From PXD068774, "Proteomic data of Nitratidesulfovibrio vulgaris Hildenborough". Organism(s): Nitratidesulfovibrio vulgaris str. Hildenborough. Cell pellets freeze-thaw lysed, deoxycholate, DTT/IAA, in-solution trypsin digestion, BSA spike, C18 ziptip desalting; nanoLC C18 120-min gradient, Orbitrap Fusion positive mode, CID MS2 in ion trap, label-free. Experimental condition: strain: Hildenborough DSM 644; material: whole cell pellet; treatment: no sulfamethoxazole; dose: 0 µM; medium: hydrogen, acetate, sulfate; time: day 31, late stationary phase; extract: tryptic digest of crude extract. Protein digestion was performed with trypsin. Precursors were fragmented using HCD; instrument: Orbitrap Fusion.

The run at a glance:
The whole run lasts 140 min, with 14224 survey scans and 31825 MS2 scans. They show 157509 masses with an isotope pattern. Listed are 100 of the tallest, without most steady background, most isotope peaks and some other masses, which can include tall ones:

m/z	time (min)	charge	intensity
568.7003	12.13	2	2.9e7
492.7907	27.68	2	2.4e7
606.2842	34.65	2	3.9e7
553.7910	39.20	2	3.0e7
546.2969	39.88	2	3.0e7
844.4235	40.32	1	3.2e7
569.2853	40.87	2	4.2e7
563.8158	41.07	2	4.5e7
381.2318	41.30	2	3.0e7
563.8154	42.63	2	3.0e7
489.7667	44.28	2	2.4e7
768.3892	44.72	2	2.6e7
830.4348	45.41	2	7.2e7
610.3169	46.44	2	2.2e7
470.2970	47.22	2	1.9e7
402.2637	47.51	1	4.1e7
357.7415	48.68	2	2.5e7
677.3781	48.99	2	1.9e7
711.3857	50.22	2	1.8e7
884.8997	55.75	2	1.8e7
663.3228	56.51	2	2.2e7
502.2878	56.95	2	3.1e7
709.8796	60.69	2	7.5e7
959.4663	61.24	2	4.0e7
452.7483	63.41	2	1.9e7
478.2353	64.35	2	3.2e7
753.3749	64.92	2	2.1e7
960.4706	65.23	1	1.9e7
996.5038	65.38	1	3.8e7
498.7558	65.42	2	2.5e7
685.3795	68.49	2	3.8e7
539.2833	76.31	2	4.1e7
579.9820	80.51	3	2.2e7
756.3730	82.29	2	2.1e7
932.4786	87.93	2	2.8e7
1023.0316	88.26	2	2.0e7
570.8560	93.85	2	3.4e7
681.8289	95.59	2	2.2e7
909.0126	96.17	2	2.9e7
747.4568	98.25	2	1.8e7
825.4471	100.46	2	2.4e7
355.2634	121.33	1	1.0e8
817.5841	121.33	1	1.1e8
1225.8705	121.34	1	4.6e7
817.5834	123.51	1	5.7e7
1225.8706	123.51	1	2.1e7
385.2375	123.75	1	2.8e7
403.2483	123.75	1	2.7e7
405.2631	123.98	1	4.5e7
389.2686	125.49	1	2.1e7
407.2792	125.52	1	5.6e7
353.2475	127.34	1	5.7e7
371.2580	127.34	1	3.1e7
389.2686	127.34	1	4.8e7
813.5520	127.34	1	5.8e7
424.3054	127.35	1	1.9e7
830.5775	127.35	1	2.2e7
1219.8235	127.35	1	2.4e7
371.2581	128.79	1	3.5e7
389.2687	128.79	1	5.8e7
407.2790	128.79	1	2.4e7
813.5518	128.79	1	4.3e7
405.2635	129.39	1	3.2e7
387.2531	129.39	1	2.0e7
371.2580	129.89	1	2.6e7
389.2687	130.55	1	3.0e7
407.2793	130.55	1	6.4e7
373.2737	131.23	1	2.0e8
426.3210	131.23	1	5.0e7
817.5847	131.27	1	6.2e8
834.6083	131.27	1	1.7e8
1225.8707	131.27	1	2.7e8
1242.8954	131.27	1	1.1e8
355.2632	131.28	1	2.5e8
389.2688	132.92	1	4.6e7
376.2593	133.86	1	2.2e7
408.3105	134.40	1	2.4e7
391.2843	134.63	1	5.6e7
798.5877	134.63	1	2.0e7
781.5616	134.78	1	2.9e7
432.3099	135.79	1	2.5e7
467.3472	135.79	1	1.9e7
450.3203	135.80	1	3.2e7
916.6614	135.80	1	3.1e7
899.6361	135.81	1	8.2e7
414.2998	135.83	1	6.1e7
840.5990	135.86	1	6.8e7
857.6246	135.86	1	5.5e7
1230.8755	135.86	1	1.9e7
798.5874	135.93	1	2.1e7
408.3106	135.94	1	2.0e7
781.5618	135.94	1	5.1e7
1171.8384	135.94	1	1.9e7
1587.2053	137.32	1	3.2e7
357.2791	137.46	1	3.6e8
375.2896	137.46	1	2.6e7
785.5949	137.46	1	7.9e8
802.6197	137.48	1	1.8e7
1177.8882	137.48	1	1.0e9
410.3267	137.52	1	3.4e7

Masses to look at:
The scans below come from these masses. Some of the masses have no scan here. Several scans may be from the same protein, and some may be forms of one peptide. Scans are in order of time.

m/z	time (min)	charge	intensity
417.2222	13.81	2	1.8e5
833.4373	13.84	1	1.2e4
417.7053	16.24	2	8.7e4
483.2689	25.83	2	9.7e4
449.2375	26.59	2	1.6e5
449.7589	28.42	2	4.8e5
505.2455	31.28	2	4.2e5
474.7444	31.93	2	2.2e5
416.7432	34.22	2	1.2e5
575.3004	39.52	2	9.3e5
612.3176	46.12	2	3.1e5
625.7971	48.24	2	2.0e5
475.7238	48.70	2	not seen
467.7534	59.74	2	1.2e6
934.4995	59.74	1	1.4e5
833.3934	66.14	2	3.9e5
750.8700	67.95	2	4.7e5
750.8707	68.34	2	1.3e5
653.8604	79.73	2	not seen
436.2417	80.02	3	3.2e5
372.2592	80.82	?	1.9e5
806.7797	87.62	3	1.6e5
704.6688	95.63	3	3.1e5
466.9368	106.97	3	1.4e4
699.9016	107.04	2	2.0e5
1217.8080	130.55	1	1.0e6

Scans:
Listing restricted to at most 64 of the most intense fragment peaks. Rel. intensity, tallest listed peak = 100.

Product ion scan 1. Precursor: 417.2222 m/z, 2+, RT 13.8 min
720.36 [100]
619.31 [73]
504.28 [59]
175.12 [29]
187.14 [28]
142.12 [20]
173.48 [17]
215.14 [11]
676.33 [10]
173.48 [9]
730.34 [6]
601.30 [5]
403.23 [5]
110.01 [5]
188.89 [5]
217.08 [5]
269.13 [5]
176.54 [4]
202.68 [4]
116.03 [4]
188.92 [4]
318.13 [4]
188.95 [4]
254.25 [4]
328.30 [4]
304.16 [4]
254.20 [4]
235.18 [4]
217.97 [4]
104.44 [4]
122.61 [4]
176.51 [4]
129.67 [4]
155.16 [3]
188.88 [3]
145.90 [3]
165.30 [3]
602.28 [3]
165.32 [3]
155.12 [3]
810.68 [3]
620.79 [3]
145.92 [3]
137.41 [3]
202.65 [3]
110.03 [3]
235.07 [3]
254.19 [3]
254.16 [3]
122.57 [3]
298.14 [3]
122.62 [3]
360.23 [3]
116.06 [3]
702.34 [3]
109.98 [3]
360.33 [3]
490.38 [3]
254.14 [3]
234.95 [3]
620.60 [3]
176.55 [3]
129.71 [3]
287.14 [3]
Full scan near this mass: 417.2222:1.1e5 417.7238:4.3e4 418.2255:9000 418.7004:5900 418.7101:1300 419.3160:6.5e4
Peptide call: ITDTVER
Estimated probability: 99%
Protein: GTPase Der (der, Q725L9)
Labelled peaks:
175.12 y1
187.14 a2
215.14 b2
217.08 int. TD
287.14 y2-NH3
304.16 y2
318.13 int. TDT
403.23 y3
504.28 y4
601.30 y5-H2O
602.28 y5-NH3
619.31 y5
702.34 y6-H2O
720.36 y6

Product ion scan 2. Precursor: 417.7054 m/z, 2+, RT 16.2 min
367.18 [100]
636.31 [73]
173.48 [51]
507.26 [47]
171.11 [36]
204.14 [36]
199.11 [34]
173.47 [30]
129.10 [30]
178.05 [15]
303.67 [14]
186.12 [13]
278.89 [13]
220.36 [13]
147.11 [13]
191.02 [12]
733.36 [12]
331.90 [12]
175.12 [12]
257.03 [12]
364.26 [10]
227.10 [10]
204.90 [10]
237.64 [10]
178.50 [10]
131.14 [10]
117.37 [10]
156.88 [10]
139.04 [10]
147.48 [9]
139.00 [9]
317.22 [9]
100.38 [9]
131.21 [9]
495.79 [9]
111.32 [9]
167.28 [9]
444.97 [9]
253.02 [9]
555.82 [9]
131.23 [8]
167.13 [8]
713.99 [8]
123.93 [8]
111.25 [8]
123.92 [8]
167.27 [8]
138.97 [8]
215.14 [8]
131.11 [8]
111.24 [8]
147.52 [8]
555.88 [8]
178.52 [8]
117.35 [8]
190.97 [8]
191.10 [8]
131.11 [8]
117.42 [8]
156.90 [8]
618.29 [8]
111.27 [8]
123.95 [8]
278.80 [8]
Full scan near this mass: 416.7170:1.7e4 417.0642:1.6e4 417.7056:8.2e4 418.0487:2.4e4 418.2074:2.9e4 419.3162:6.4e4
Peptide call: no confident match

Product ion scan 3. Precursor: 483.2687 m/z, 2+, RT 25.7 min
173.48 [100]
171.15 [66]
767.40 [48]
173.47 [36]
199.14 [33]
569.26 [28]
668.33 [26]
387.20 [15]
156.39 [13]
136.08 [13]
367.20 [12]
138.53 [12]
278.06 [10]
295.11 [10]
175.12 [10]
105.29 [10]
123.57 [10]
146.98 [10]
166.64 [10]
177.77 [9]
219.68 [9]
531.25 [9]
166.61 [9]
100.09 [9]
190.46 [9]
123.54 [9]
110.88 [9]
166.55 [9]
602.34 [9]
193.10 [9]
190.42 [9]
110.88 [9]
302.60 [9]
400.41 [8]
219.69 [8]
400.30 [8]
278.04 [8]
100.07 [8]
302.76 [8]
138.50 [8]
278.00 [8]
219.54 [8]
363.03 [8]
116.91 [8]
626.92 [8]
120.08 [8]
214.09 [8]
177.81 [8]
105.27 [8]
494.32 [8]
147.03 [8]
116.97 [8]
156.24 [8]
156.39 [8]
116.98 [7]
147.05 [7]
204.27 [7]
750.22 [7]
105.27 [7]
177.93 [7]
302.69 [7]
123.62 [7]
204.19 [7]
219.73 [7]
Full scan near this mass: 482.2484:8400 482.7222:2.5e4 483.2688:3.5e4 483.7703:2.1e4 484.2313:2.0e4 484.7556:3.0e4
Peptide call: VVVVSDYGK
Estimated probability: 95%
Protein: ADP-heptose synthase, putative (DVU_3361, Q725R3)
Labelled peaks:
136.08 imm. Y
171.15 a2
199.14 b2
367.20 y3
569.26 y5
668.33 y6
767.40 y7

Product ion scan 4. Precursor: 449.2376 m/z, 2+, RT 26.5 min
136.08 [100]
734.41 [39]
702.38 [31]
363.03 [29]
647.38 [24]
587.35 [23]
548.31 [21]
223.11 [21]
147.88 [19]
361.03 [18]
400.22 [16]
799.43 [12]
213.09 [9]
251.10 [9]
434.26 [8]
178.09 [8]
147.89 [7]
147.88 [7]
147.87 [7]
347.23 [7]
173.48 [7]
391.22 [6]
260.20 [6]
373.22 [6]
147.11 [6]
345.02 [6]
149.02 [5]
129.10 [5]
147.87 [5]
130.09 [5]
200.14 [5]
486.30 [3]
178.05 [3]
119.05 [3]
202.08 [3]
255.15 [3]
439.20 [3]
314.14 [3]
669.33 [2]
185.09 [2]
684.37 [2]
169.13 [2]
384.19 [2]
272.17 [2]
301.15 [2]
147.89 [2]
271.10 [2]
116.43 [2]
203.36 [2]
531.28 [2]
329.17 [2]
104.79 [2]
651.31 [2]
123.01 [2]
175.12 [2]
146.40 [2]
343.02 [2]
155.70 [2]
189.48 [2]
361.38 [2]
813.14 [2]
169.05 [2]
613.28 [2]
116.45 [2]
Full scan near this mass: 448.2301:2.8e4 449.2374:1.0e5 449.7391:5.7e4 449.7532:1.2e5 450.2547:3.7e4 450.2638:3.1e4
Peptide call: YSVNSSLK
Estimated probability: 99%
Protein: GTPase Der (der, Q725L9)
Labelled peaks:
129.10 y1-H2O
130.09 y1-NH3
136.08 imm. Y
147.11 y1
202.08 int. NS
223.11 a2
251.10 b2
260.20 y2
301.15 int. SVN
347.23 y3
434.26 y4
531.28 y5-NH3
548.31 y5
647.38 y6
734.41 y7
Looks chimeric with: VPDTLTPR (2+), giving y1 175.12, y2 272.17, y3 373.22, y4 486.30, y5 587.35, y6 702.38, y7 799.43

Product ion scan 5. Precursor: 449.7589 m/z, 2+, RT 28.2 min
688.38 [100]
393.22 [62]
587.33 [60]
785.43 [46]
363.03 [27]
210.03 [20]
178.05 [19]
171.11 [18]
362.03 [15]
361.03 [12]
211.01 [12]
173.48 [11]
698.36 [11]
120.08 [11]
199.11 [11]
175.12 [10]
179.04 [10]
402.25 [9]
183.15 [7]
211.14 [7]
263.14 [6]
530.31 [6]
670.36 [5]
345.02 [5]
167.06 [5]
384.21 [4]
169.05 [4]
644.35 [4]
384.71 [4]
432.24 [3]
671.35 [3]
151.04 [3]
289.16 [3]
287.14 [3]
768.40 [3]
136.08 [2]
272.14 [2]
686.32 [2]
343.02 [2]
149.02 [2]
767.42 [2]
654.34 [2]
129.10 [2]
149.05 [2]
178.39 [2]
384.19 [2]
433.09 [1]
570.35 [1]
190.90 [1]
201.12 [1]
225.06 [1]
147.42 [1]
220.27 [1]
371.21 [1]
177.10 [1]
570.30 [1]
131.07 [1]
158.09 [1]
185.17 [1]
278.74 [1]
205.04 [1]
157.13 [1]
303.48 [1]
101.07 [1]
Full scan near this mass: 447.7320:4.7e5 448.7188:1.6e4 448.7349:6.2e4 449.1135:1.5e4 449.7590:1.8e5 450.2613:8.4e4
Peptide call: IPTGQLNR
Estimated probability: 99%
Protein: GTPase Der (der, Q725L9)
Labelled peaks:
101.07 imm. Q
158.09 y1-NH3
171.11 int. PT-CO
175.12 y1
183.15 a2
199.11 int. PT
211.14 b2
272.14 y2-NH3
287.14 int. TGQ
289.16 y2
384.19 int. PTGQ
384.21 y7-H2O++
384.71 y7-NH3++
393.22 y7++
402.25 y3
530.31 y4
570.30 y5-NH3
587.33 y5
670.36 y6-H2O
671.35 y6-NH3
688.38 y6
767.42 y7-H2O
768.40 y7-NH3
785.43 y7

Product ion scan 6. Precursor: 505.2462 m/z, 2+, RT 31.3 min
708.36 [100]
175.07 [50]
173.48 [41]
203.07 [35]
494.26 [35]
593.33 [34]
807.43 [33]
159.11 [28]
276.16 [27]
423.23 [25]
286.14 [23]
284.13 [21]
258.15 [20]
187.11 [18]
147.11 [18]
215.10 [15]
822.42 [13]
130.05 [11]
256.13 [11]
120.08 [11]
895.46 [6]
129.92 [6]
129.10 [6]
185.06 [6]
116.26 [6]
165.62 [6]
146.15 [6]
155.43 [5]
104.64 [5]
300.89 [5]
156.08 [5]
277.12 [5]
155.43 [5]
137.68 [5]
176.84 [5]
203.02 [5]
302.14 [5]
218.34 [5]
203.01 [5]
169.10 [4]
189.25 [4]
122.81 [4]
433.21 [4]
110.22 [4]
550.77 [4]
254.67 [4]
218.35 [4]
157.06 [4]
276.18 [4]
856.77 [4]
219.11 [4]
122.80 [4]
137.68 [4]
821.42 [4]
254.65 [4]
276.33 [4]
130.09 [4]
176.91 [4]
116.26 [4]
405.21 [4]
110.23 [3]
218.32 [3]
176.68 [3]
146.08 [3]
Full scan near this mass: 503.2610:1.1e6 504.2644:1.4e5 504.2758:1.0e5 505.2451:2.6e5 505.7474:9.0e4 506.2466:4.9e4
Peptide call: DSVDVAFEK
Estimated probability: 99%
Protein: GTPase Der (der, Q725L9)
Labelled peaks:
120.08 imm. F
129.10 y1-H2O
130.09 y1-NH3
147.11 y1
159.11 int. SV-CO
169.10 int. SV-H2O
175.07 a2
185.06 b2-H2O
187.11 int. SV
203.07 b2
215.10 int. VD
219.11 int. AF
258.15 y2-H2O
276.16 y2
277.12 int. FE
284.13 b3-H2O
286.14 int. DVA
302.14 b3
405.21 y3-H2O
423.23 y3
433.21 int. DVAF
494.26 y4
593.33 y5
708.36 y6
807.43 y7

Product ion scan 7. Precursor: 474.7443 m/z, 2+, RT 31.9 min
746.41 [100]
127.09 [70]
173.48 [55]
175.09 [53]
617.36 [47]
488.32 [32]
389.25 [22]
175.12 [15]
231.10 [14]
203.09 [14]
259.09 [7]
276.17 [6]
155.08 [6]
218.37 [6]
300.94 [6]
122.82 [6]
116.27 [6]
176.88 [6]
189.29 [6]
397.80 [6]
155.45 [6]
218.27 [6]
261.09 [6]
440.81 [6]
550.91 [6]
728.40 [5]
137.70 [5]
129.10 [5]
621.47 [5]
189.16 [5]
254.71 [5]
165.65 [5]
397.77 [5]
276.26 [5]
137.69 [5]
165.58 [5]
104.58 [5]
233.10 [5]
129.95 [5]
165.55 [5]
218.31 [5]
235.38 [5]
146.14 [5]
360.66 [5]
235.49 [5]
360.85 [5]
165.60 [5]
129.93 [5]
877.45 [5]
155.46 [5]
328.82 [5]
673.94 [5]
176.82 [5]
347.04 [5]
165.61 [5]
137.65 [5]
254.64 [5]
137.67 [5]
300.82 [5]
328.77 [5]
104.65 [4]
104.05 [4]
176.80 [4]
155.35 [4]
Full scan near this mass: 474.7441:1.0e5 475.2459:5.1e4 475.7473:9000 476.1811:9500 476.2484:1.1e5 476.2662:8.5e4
Peptide call: AMEEVITR
Estimated probability: 99%
Protein: GTPase Der (der, Q725L9)
Labelled peaks:
104.05 imm. M
175.09 a2
175.12 y1
203.09 b2
231.10 int. EE-CO
233.10 int. ME-CO
259.09 int. EE
261.09 int. ME
276.17 y2
389.25 y3
488.32 y4
617.36 y5
728.40 y6-H2O
746.41 y6
877.45 y7

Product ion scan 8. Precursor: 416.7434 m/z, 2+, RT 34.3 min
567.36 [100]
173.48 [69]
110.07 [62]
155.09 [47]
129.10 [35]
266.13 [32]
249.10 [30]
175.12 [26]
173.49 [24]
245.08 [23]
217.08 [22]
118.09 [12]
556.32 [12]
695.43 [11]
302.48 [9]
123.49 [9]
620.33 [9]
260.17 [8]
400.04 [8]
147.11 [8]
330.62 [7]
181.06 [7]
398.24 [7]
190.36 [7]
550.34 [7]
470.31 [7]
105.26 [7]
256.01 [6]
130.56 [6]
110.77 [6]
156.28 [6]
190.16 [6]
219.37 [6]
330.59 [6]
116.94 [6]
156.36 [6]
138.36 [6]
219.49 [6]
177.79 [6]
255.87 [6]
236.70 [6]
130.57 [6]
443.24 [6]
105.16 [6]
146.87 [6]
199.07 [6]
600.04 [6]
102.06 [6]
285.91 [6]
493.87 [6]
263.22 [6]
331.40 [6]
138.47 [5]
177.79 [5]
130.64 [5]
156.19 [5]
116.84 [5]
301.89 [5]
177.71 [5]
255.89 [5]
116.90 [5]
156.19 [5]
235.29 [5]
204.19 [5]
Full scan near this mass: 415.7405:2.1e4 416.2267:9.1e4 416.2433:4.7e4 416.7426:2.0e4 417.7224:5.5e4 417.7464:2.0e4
Peptide call: HQPPVVR
Estimated probability: 70%
Protein: GTPase Der (der, Q725L9), if the peptide is right
Labelled peaks:
110.07 imm. H
175.12 y1
249.10 b2-NH3
266.13 b2
470.31 y4
550.34 y5-NH3
567.36 y5
695.43 y6

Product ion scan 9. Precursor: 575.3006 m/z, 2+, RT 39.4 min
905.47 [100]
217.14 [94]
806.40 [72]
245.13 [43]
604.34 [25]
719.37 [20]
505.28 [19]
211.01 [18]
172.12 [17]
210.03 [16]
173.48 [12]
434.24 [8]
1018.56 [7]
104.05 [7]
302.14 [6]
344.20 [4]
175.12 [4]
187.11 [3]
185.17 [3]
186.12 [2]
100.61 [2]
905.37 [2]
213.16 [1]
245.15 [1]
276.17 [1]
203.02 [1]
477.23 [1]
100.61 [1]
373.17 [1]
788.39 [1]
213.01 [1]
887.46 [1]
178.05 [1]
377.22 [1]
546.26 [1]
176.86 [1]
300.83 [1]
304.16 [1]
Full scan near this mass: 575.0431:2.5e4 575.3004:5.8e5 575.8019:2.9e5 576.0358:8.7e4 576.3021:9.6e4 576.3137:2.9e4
Peptide call: MIVSDVAGTTR
Estimated probability: 99%
Protein: GTPase Der (der, Q725L9)
Labelled peaks:
104.05 imm. M
175.12 y1
185.17 int. IV-CO
187.11 int. VS
213.16 int. IV
217.14 a2
245.13 b2
276.17 y2
302.14 int. VSD
344.20 b3
373.17 int. SDVA
377.22 y3
434.24 y4
505.28 y5
546.26 b5
604.34 y6
719.37 y7
788.39 y8-H2O
806.40 y8
887.46 y9-H2O
905.47 y9
1018.56 y10

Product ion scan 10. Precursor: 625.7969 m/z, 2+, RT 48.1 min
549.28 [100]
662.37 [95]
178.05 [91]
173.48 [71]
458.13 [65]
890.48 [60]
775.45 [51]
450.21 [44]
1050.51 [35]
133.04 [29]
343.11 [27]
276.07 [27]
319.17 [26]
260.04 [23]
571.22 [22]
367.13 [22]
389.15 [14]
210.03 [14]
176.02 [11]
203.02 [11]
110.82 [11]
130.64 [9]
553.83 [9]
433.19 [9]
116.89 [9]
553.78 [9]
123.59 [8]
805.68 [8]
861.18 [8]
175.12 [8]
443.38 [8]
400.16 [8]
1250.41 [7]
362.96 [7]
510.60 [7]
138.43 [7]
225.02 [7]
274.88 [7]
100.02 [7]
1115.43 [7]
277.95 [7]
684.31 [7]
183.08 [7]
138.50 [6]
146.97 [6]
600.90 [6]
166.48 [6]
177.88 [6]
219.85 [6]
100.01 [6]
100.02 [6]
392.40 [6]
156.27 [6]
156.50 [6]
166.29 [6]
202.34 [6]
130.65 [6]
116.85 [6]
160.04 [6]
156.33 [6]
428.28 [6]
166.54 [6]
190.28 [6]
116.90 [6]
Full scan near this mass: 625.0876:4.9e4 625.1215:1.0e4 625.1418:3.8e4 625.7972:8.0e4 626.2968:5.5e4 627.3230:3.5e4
Peptide call: EAC(cam)DLIVMGSR
Estimated probability: 99%
Protein: Universal stress protein family (DVU_0423, Q72EZ5)
Labelled peaks:
133.04 imm. C(cam)
175.12 y1
183.08 b2-H2O
276.07 int. C(cam)D
319.17 y3
343.11 b3-H2O
389.15 int. C(cam)DL
433.19 y4-NH3
450.21 y4
458.13 b4-H2O
549.28 y5
571.22 b5-H2O
662.37 y6
775.45 y7
890.48 y8
1050.51 y9

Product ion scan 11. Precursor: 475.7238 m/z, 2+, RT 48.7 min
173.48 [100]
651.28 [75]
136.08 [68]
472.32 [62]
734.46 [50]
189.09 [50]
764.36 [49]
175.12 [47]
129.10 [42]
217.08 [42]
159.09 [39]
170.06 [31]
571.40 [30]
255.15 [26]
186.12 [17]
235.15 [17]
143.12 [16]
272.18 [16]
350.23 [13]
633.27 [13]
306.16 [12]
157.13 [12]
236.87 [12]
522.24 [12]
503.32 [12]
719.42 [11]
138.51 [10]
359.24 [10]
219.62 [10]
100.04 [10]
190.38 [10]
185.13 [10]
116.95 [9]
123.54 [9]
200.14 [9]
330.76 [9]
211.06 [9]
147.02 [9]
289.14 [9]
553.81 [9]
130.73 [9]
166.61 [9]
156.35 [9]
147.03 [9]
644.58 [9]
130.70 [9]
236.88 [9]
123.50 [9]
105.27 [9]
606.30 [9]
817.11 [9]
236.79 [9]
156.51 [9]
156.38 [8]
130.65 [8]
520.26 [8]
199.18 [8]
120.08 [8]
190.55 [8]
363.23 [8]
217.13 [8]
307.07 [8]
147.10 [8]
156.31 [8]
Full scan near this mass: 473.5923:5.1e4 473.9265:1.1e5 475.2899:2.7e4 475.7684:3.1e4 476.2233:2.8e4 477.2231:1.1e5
Peptide call: WLESEMR
Estimated probability: 98%
Protein: GTPase Der (der, Q725L9)
Labelled peaks:
159.09 imm. W
175.12 y1
272.18 a2
289.14 y2-NH3
306.16 y2
522.24 y4
633.27 y5-H2O
651.28 y5
764.36 y6

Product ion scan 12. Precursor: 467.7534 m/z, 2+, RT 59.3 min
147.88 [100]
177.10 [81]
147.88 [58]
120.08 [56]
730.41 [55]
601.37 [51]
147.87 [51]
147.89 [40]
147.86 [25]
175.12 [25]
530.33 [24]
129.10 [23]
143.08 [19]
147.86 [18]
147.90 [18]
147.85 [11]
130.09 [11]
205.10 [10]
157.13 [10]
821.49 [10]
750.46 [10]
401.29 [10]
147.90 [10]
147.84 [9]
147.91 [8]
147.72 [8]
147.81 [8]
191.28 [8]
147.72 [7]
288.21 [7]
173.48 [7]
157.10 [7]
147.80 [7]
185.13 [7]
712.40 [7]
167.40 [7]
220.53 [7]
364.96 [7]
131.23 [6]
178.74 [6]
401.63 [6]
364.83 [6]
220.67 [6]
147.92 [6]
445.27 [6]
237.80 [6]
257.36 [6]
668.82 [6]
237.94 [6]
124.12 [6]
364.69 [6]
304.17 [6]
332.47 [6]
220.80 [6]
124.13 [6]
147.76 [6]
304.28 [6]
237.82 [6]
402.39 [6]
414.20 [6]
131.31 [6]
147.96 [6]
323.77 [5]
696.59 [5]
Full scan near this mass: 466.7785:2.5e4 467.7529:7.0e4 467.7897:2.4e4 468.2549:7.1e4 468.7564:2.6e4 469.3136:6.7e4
Peptide call: GFEAEILR
Estimated probability: 99%
Protein: GTPase Der (der, Q725L9)
Labelled peaks:
120.08 imm. F
175.12 y1
177.10 a2
205.10 b2
288.21 y2
401.29 y3
530.33 y4
601.37 y5
712.40 y6-H2O
730.41 y6

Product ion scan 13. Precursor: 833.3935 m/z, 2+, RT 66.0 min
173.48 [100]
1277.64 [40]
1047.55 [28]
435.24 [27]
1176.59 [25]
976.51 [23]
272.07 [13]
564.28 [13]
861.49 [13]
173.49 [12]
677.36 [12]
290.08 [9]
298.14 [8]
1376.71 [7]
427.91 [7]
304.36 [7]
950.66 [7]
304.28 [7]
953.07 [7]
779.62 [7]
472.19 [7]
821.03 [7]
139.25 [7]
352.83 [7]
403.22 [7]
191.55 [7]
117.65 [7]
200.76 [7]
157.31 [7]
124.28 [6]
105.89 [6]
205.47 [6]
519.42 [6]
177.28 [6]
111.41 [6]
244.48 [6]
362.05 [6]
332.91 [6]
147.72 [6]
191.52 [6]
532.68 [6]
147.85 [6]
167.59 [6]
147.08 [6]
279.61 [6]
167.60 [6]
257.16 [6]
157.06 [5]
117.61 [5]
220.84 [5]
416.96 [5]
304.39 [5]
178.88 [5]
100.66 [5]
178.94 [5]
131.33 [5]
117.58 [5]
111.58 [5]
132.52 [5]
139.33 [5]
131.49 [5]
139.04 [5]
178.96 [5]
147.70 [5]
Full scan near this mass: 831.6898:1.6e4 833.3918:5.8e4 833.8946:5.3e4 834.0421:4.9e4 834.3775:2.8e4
Peptide call: EC(cam)VTEADALLEPYR
Estimated probability: 99%
Protein: Universal stress protein family (DVU_0423, Q72EZ5)
Labelled peaks:
272.07 b2-H2O
290.08 b2
435.24 y3
472.19 b4-H2O
564.28 y4
677.36 y5
861.49 y7
976.51 y8
1047.55 y9
1176.59 y10
1277.64 y11
1376.71 y12

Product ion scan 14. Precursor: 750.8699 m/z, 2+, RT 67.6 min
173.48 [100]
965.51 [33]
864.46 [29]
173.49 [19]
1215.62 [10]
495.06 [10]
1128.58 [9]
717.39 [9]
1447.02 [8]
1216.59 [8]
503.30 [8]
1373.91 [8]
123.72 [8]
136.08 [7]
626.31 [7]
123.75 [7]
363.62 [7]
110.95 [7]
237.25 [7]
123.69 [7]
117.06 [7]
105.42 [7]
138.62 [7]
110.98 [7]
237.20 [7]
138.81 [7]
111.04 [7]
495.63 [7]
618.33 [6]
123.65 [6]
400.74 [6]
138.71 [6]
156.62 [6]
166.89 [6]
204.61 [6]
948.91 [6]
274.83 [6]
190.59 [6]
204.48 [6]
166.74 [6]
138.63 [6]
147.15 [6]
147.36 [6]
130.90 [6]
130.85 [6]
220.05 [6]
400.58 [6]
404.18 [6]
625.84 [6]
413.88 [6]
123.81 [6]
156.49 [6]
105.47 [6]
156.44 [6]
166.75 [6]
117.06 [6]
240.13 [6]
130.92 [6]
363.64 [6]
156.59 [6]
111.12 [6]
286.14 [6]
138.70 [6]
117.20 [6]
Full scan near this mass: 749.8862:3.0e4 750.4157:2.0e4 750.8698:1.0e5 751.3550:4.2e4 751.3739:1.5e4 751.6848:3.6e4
Peptide call: DGLSYTFVDTAGVR
Estimated probability: 99%
Protein: GTPase Der (der, Q725L9)
Labelled peaks:
136.08 imm. Y
286.14 b3
503.30 y5
618.33 y6
717.39 y7
864.46 y8
965.51 y9
1128.58 y10
1215.62 y11

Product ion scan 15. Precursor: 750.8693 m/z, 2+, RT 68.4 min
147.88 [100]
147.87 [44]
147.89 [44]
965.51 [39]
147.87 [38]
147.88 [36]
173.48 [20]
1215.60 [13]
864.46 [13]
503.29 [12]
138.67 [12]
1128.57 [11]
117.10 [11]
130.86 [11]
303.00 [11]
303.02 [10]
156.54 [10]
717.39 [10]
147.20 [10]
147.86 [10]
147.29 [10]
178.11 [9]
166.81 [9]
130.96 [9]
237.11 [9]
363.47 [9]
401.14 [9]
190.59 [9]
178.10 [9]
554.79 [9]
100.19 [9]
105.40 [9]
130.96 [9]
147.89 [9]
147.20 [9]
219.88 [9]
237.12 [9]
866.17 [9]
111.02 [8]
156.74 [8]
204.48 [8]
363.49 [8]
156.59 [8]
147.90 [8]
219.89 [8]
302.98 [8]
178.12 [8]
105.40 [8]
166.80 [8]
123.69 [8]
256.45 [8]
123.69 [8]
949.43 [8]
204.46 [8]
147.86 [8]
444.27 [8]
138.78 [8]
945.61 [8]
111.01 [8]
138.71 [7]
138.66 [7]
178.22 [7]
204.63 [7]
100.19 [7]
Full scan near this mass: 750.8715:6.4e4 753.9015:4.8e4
The same precursor as scan 14. The peaks in common include that scan's y5, y7, y8, y9, y10 and y11.
Peptide call: DGLSYTFVDTAGVR
Estimated probability: 90%
Protein: GTPase Der (der, Q725L9)
Labelled peaks:
503.29 y5
717.39 y7
864.46 y8
965.51 y9
1128.57 y10
1215.60 y11

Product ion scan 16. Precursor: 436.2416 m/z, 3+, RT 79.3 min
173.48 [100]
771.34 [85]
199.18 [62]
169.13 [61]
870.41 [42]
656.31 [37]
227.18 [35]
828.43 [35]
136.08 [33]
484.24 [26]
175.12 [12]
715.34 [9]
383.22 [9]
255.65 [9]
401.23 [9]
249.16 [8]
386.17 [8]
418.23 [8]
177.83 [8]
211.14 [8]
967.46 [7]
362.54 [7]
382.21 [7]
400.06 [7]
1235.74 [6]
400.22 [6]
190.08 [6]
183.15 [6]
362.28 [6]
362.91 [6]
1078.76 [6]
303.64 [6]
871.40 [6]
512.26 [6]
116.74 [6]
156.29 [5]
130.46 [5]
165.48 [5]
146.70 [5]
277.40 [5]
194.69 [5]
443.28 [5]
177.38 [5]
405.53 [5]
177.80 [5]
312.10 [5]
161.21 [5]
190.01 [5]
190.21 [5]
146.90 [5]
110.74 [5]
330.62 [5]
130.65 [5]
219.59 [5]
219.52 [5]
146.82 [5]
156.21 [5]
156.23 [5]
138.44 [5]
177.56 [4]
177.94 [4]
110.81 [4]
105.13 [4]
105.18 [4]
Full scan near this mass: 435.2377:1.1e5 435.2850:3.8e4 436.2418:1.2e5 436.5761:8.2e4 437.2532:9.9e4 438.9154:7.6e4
Peptide call: ILLPVDGSEHAR
Estimated probability: 99%
Protein: Universal stress protein family (DVU_0423, Q72EZ5)
Labelled peaks:
175.12 y1
199.18 a2
227.18 b2
386.17 y7++
484.24 y9++
512.26 y4
656.31 y6
771.34 y7
870.41 y8
967.46 y9

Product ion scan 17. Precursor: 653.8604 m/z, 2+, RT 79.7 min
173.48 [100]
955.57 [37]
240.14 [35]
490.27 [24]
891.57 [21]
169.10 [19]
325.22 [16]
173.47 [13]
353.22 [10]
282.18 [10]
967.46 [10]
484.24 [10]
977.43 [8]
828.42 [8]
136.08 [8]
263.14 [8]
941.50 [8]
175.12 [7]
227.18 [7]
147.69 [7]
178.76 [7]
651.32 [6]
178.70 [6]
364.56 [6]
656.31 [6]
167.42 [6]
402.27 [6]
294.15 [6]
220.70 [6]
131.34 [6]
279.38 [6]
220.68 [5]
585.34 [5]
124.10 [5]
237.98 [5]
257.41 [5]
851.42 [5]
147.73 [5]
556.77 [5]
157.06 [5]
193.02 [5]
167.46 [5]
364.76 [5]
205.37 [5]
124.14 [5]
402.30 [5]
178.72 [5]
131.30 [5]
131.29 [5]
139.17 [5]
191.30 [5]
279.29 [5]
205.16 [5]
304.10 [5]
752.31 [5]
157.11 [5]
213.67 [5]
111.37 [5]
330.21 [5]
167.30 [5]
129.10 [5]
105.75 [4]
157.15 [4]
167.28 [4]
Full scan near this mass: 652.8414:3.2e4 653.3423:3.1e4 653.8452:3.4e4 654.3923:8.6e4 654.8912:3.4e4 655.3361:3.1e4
Same neutral mass as scan 16, at another charge and at about the same time. Shared peaks include that scan's b2, y1, y6, y9 and y9++.
Peptide call: ILLPVDGSEHAR
Estimated probability: 90%
Protein: Universal stress protein family (DVU_0423, Q72EZ5)
Labelled peaks:
175.12 y1
227.18 b2
484.24 y9++
656.31 y6
967.46 y9
Looks chimeric with: APALPLALAPVM(ox)K (2+), giving b2 169.10, b3 240.14, y2 294.15, b4 353.22, y4 490.27, y9 955.57

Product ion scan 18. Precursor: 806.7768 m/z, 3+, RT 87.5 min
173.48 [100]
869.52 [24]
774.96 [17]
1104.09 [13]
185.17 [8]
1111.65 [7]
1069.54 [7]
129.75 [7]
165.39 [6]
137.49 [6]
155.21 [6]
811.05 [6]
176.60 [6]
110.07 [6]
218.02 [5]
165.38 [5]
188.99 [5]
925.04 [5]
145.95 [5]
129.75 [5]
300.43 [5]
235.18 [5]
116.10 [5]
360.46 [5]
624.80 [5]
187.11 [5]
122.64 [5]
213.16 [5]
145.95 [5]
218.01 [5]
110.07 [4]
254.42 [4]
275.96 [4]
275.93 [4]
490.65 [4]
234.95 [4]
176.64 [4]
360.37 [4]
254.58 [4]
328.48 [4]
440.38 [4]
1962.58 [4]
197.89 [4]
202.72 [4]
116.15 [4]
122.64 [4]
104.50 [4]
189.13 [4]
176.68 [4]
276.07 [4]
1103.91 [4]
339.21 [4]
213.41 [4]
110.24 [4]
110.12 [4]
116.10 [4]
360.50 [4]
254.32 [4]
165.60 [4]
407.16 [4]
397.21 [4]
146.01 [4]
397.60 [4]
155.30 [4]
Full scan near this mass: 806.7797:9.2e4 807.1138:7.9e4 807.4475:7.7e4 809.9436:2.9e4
Peptide call: VLDNEGIEPQLVEIPGRPTTIK
Estimated probability: 60%
Protein: ADP-heptose synthase, putative (DVU_3361, Q725R3), if the peptide is right
Labelled peaks:
185.17 a2
213.16 b2
774.96 y14++
869.52 y8
1111.65 y10

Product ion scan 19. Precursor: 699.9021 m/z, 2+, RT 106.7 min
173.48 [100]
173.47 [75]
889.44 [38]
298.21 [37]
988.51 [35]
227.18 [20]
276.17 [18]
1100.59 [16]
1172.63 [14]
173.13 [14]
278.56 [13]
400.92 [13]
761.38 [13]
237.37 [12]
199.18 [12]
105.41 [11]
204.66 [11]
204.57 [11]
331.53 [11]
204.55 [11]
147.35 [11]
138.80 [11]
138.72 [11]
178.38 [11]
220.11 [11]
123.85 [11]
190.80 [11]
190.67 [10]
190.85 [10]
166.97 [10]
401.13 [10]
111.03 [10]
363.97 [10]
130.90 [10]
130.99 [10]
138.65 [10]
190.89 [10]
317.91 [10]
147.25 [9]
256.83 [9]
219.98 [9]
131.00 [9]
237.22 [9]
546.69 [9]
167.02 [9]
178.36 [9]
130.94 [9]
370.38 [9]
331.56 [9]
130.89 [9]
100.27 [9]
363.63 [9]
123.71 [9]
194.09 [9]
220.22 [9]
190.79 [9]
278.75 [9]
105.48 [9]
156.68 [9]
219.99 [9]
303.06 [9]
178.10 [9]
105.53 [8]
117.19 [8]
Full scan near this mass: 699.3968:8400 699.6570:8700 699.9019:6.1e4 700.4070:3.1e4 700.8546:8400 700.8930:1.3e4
Peptide call: LLALVQDALADTR
Estimated probability: 99%
Protein: ADP-heptose synthase, putative (DVU_3361, Q725R3)
Labelled peaks:
199.18 a2
227.18 b2
276.17 y2
298.21 b3
761.38 y7
889.44 y8
988.51 y9
1172.63 y11

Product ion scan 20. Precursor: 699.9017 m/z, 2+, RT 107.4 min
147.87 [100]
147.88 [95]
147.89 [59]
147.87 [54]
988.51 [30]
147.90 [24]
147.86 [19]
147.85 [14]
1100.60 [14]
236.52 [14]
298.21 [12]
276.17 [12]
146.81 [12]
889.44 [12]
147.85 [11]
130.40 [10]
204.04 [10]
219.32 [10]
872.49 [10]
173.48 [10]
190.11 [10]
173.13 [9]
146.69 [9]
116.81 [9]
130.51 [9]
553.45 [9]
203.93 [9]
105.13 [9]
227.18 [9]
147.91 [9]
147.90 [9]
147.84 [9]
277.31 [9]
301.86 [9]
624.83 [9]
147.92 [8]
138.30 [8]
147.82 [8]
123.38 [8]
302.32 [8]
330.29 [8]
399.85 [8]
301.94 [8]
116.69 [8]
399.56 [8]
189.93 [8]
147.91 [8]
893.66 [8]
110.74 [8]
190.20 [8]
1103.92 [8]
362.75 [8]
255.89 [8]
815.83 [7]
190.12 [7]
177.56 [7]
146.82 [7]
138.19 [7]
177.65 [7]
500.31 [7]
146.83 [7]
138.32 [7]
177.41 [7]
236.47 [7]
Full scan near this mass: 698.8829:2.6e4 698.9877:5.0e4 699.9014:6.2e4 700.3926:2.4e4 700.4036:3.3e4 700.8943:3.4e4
Same precursor as scan 19. Recurring here: scan 19's b2, b3, y2, y8 and y9.
Peptide call: LLALVQDALADTR
Estimated probability: 90%
Protein: ADP-heptose synthase, putative (DVU_3361, Q725R3)
Labelled peaks:
227.18 b2
276.17 y2
298.21 b3
889.44 y8
988.51 y9

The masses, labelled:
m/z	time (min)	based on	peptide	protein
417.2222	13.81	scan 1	ITDTVER	der
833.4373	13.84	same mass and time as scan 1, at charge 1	ITDTVER	der
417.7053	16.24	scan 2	not assigned	-
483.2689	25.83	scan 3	VVVVSDYGK	ADP-heptose synthase, putative (Q725R3)
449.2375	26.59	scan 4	YSVNSSLK	der
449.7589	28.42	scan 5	IPTGQLNR	der
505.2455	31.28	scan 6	DSVDVAFEK	der
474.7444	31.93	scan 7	AMEEVITR	der
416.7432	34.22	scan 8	HQPPVVR (uncertain)	der, if the peptide is right
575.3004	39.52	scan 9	MIVSDVAGTTR	der
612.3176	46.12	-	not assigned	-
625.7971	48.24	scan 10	EAC(cam)DLIVMGSR	Universal stress protein family (Q72EZ5)
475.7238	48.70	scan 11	WLESEMR	der
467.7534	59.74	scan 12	GFEAEILR	der
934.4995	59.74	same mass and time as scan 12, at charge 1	GFEAEILR	der
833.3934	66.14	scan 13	EC(cam)VTEADALLEPYR	Universal stress protein family (Q72EZ5)
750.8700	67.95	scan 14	DGLSYTFVDTAGVR	der
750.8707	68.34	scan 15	DGLSYTFVDTAGVR	der
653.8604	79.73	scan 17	ILLPVDGSEHAR	Universal stress protein family (Q72EZ5)
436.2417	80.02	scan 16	ILLPVDGSEHAR	Universal stress protein family (Q72EZ5)
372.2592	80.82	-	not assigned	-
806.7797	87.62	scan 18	VLDNEGIEPQLVEIPGRPTTIK (uncertain)	ADP-heptose synthase, putative (Q725R3), if the peptide is right
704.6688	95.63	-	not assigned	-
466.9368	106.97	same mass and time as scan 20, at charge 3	LLALVQDALADTR	ADP-heptose synthase, putative (Q725R3)
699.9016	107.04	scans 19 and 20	LLALVQDALADTR	ADP-heptose synthase, putative (Q725R3)
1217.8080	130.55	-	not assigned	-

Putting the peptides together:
- Scans 1, 4, 5, 6, 7, 9, 11, 12, 14 and 15: 9 peptides of GTPase Der (der, Q725L9). These scans cover residues 78-85, 165-171, 252-285, 290-304 and 403-418 of its 491 residues. Scan 8 may belong here too.
- Scans 3, 19 and 20: 2 peptides of ADP-heptose synthase, putative (DVU_3361, Q725R3). These scans cover residues 145-166 of its 341 residues. Scan 18 may belong here too.
- Scans 10, 13, 16 and 17: 3 peptides of Universal stress protein family (DVU_0423, Q72EZ5). These scans cover residues 8-19, 59-72 and 102-112 of its 141 residues.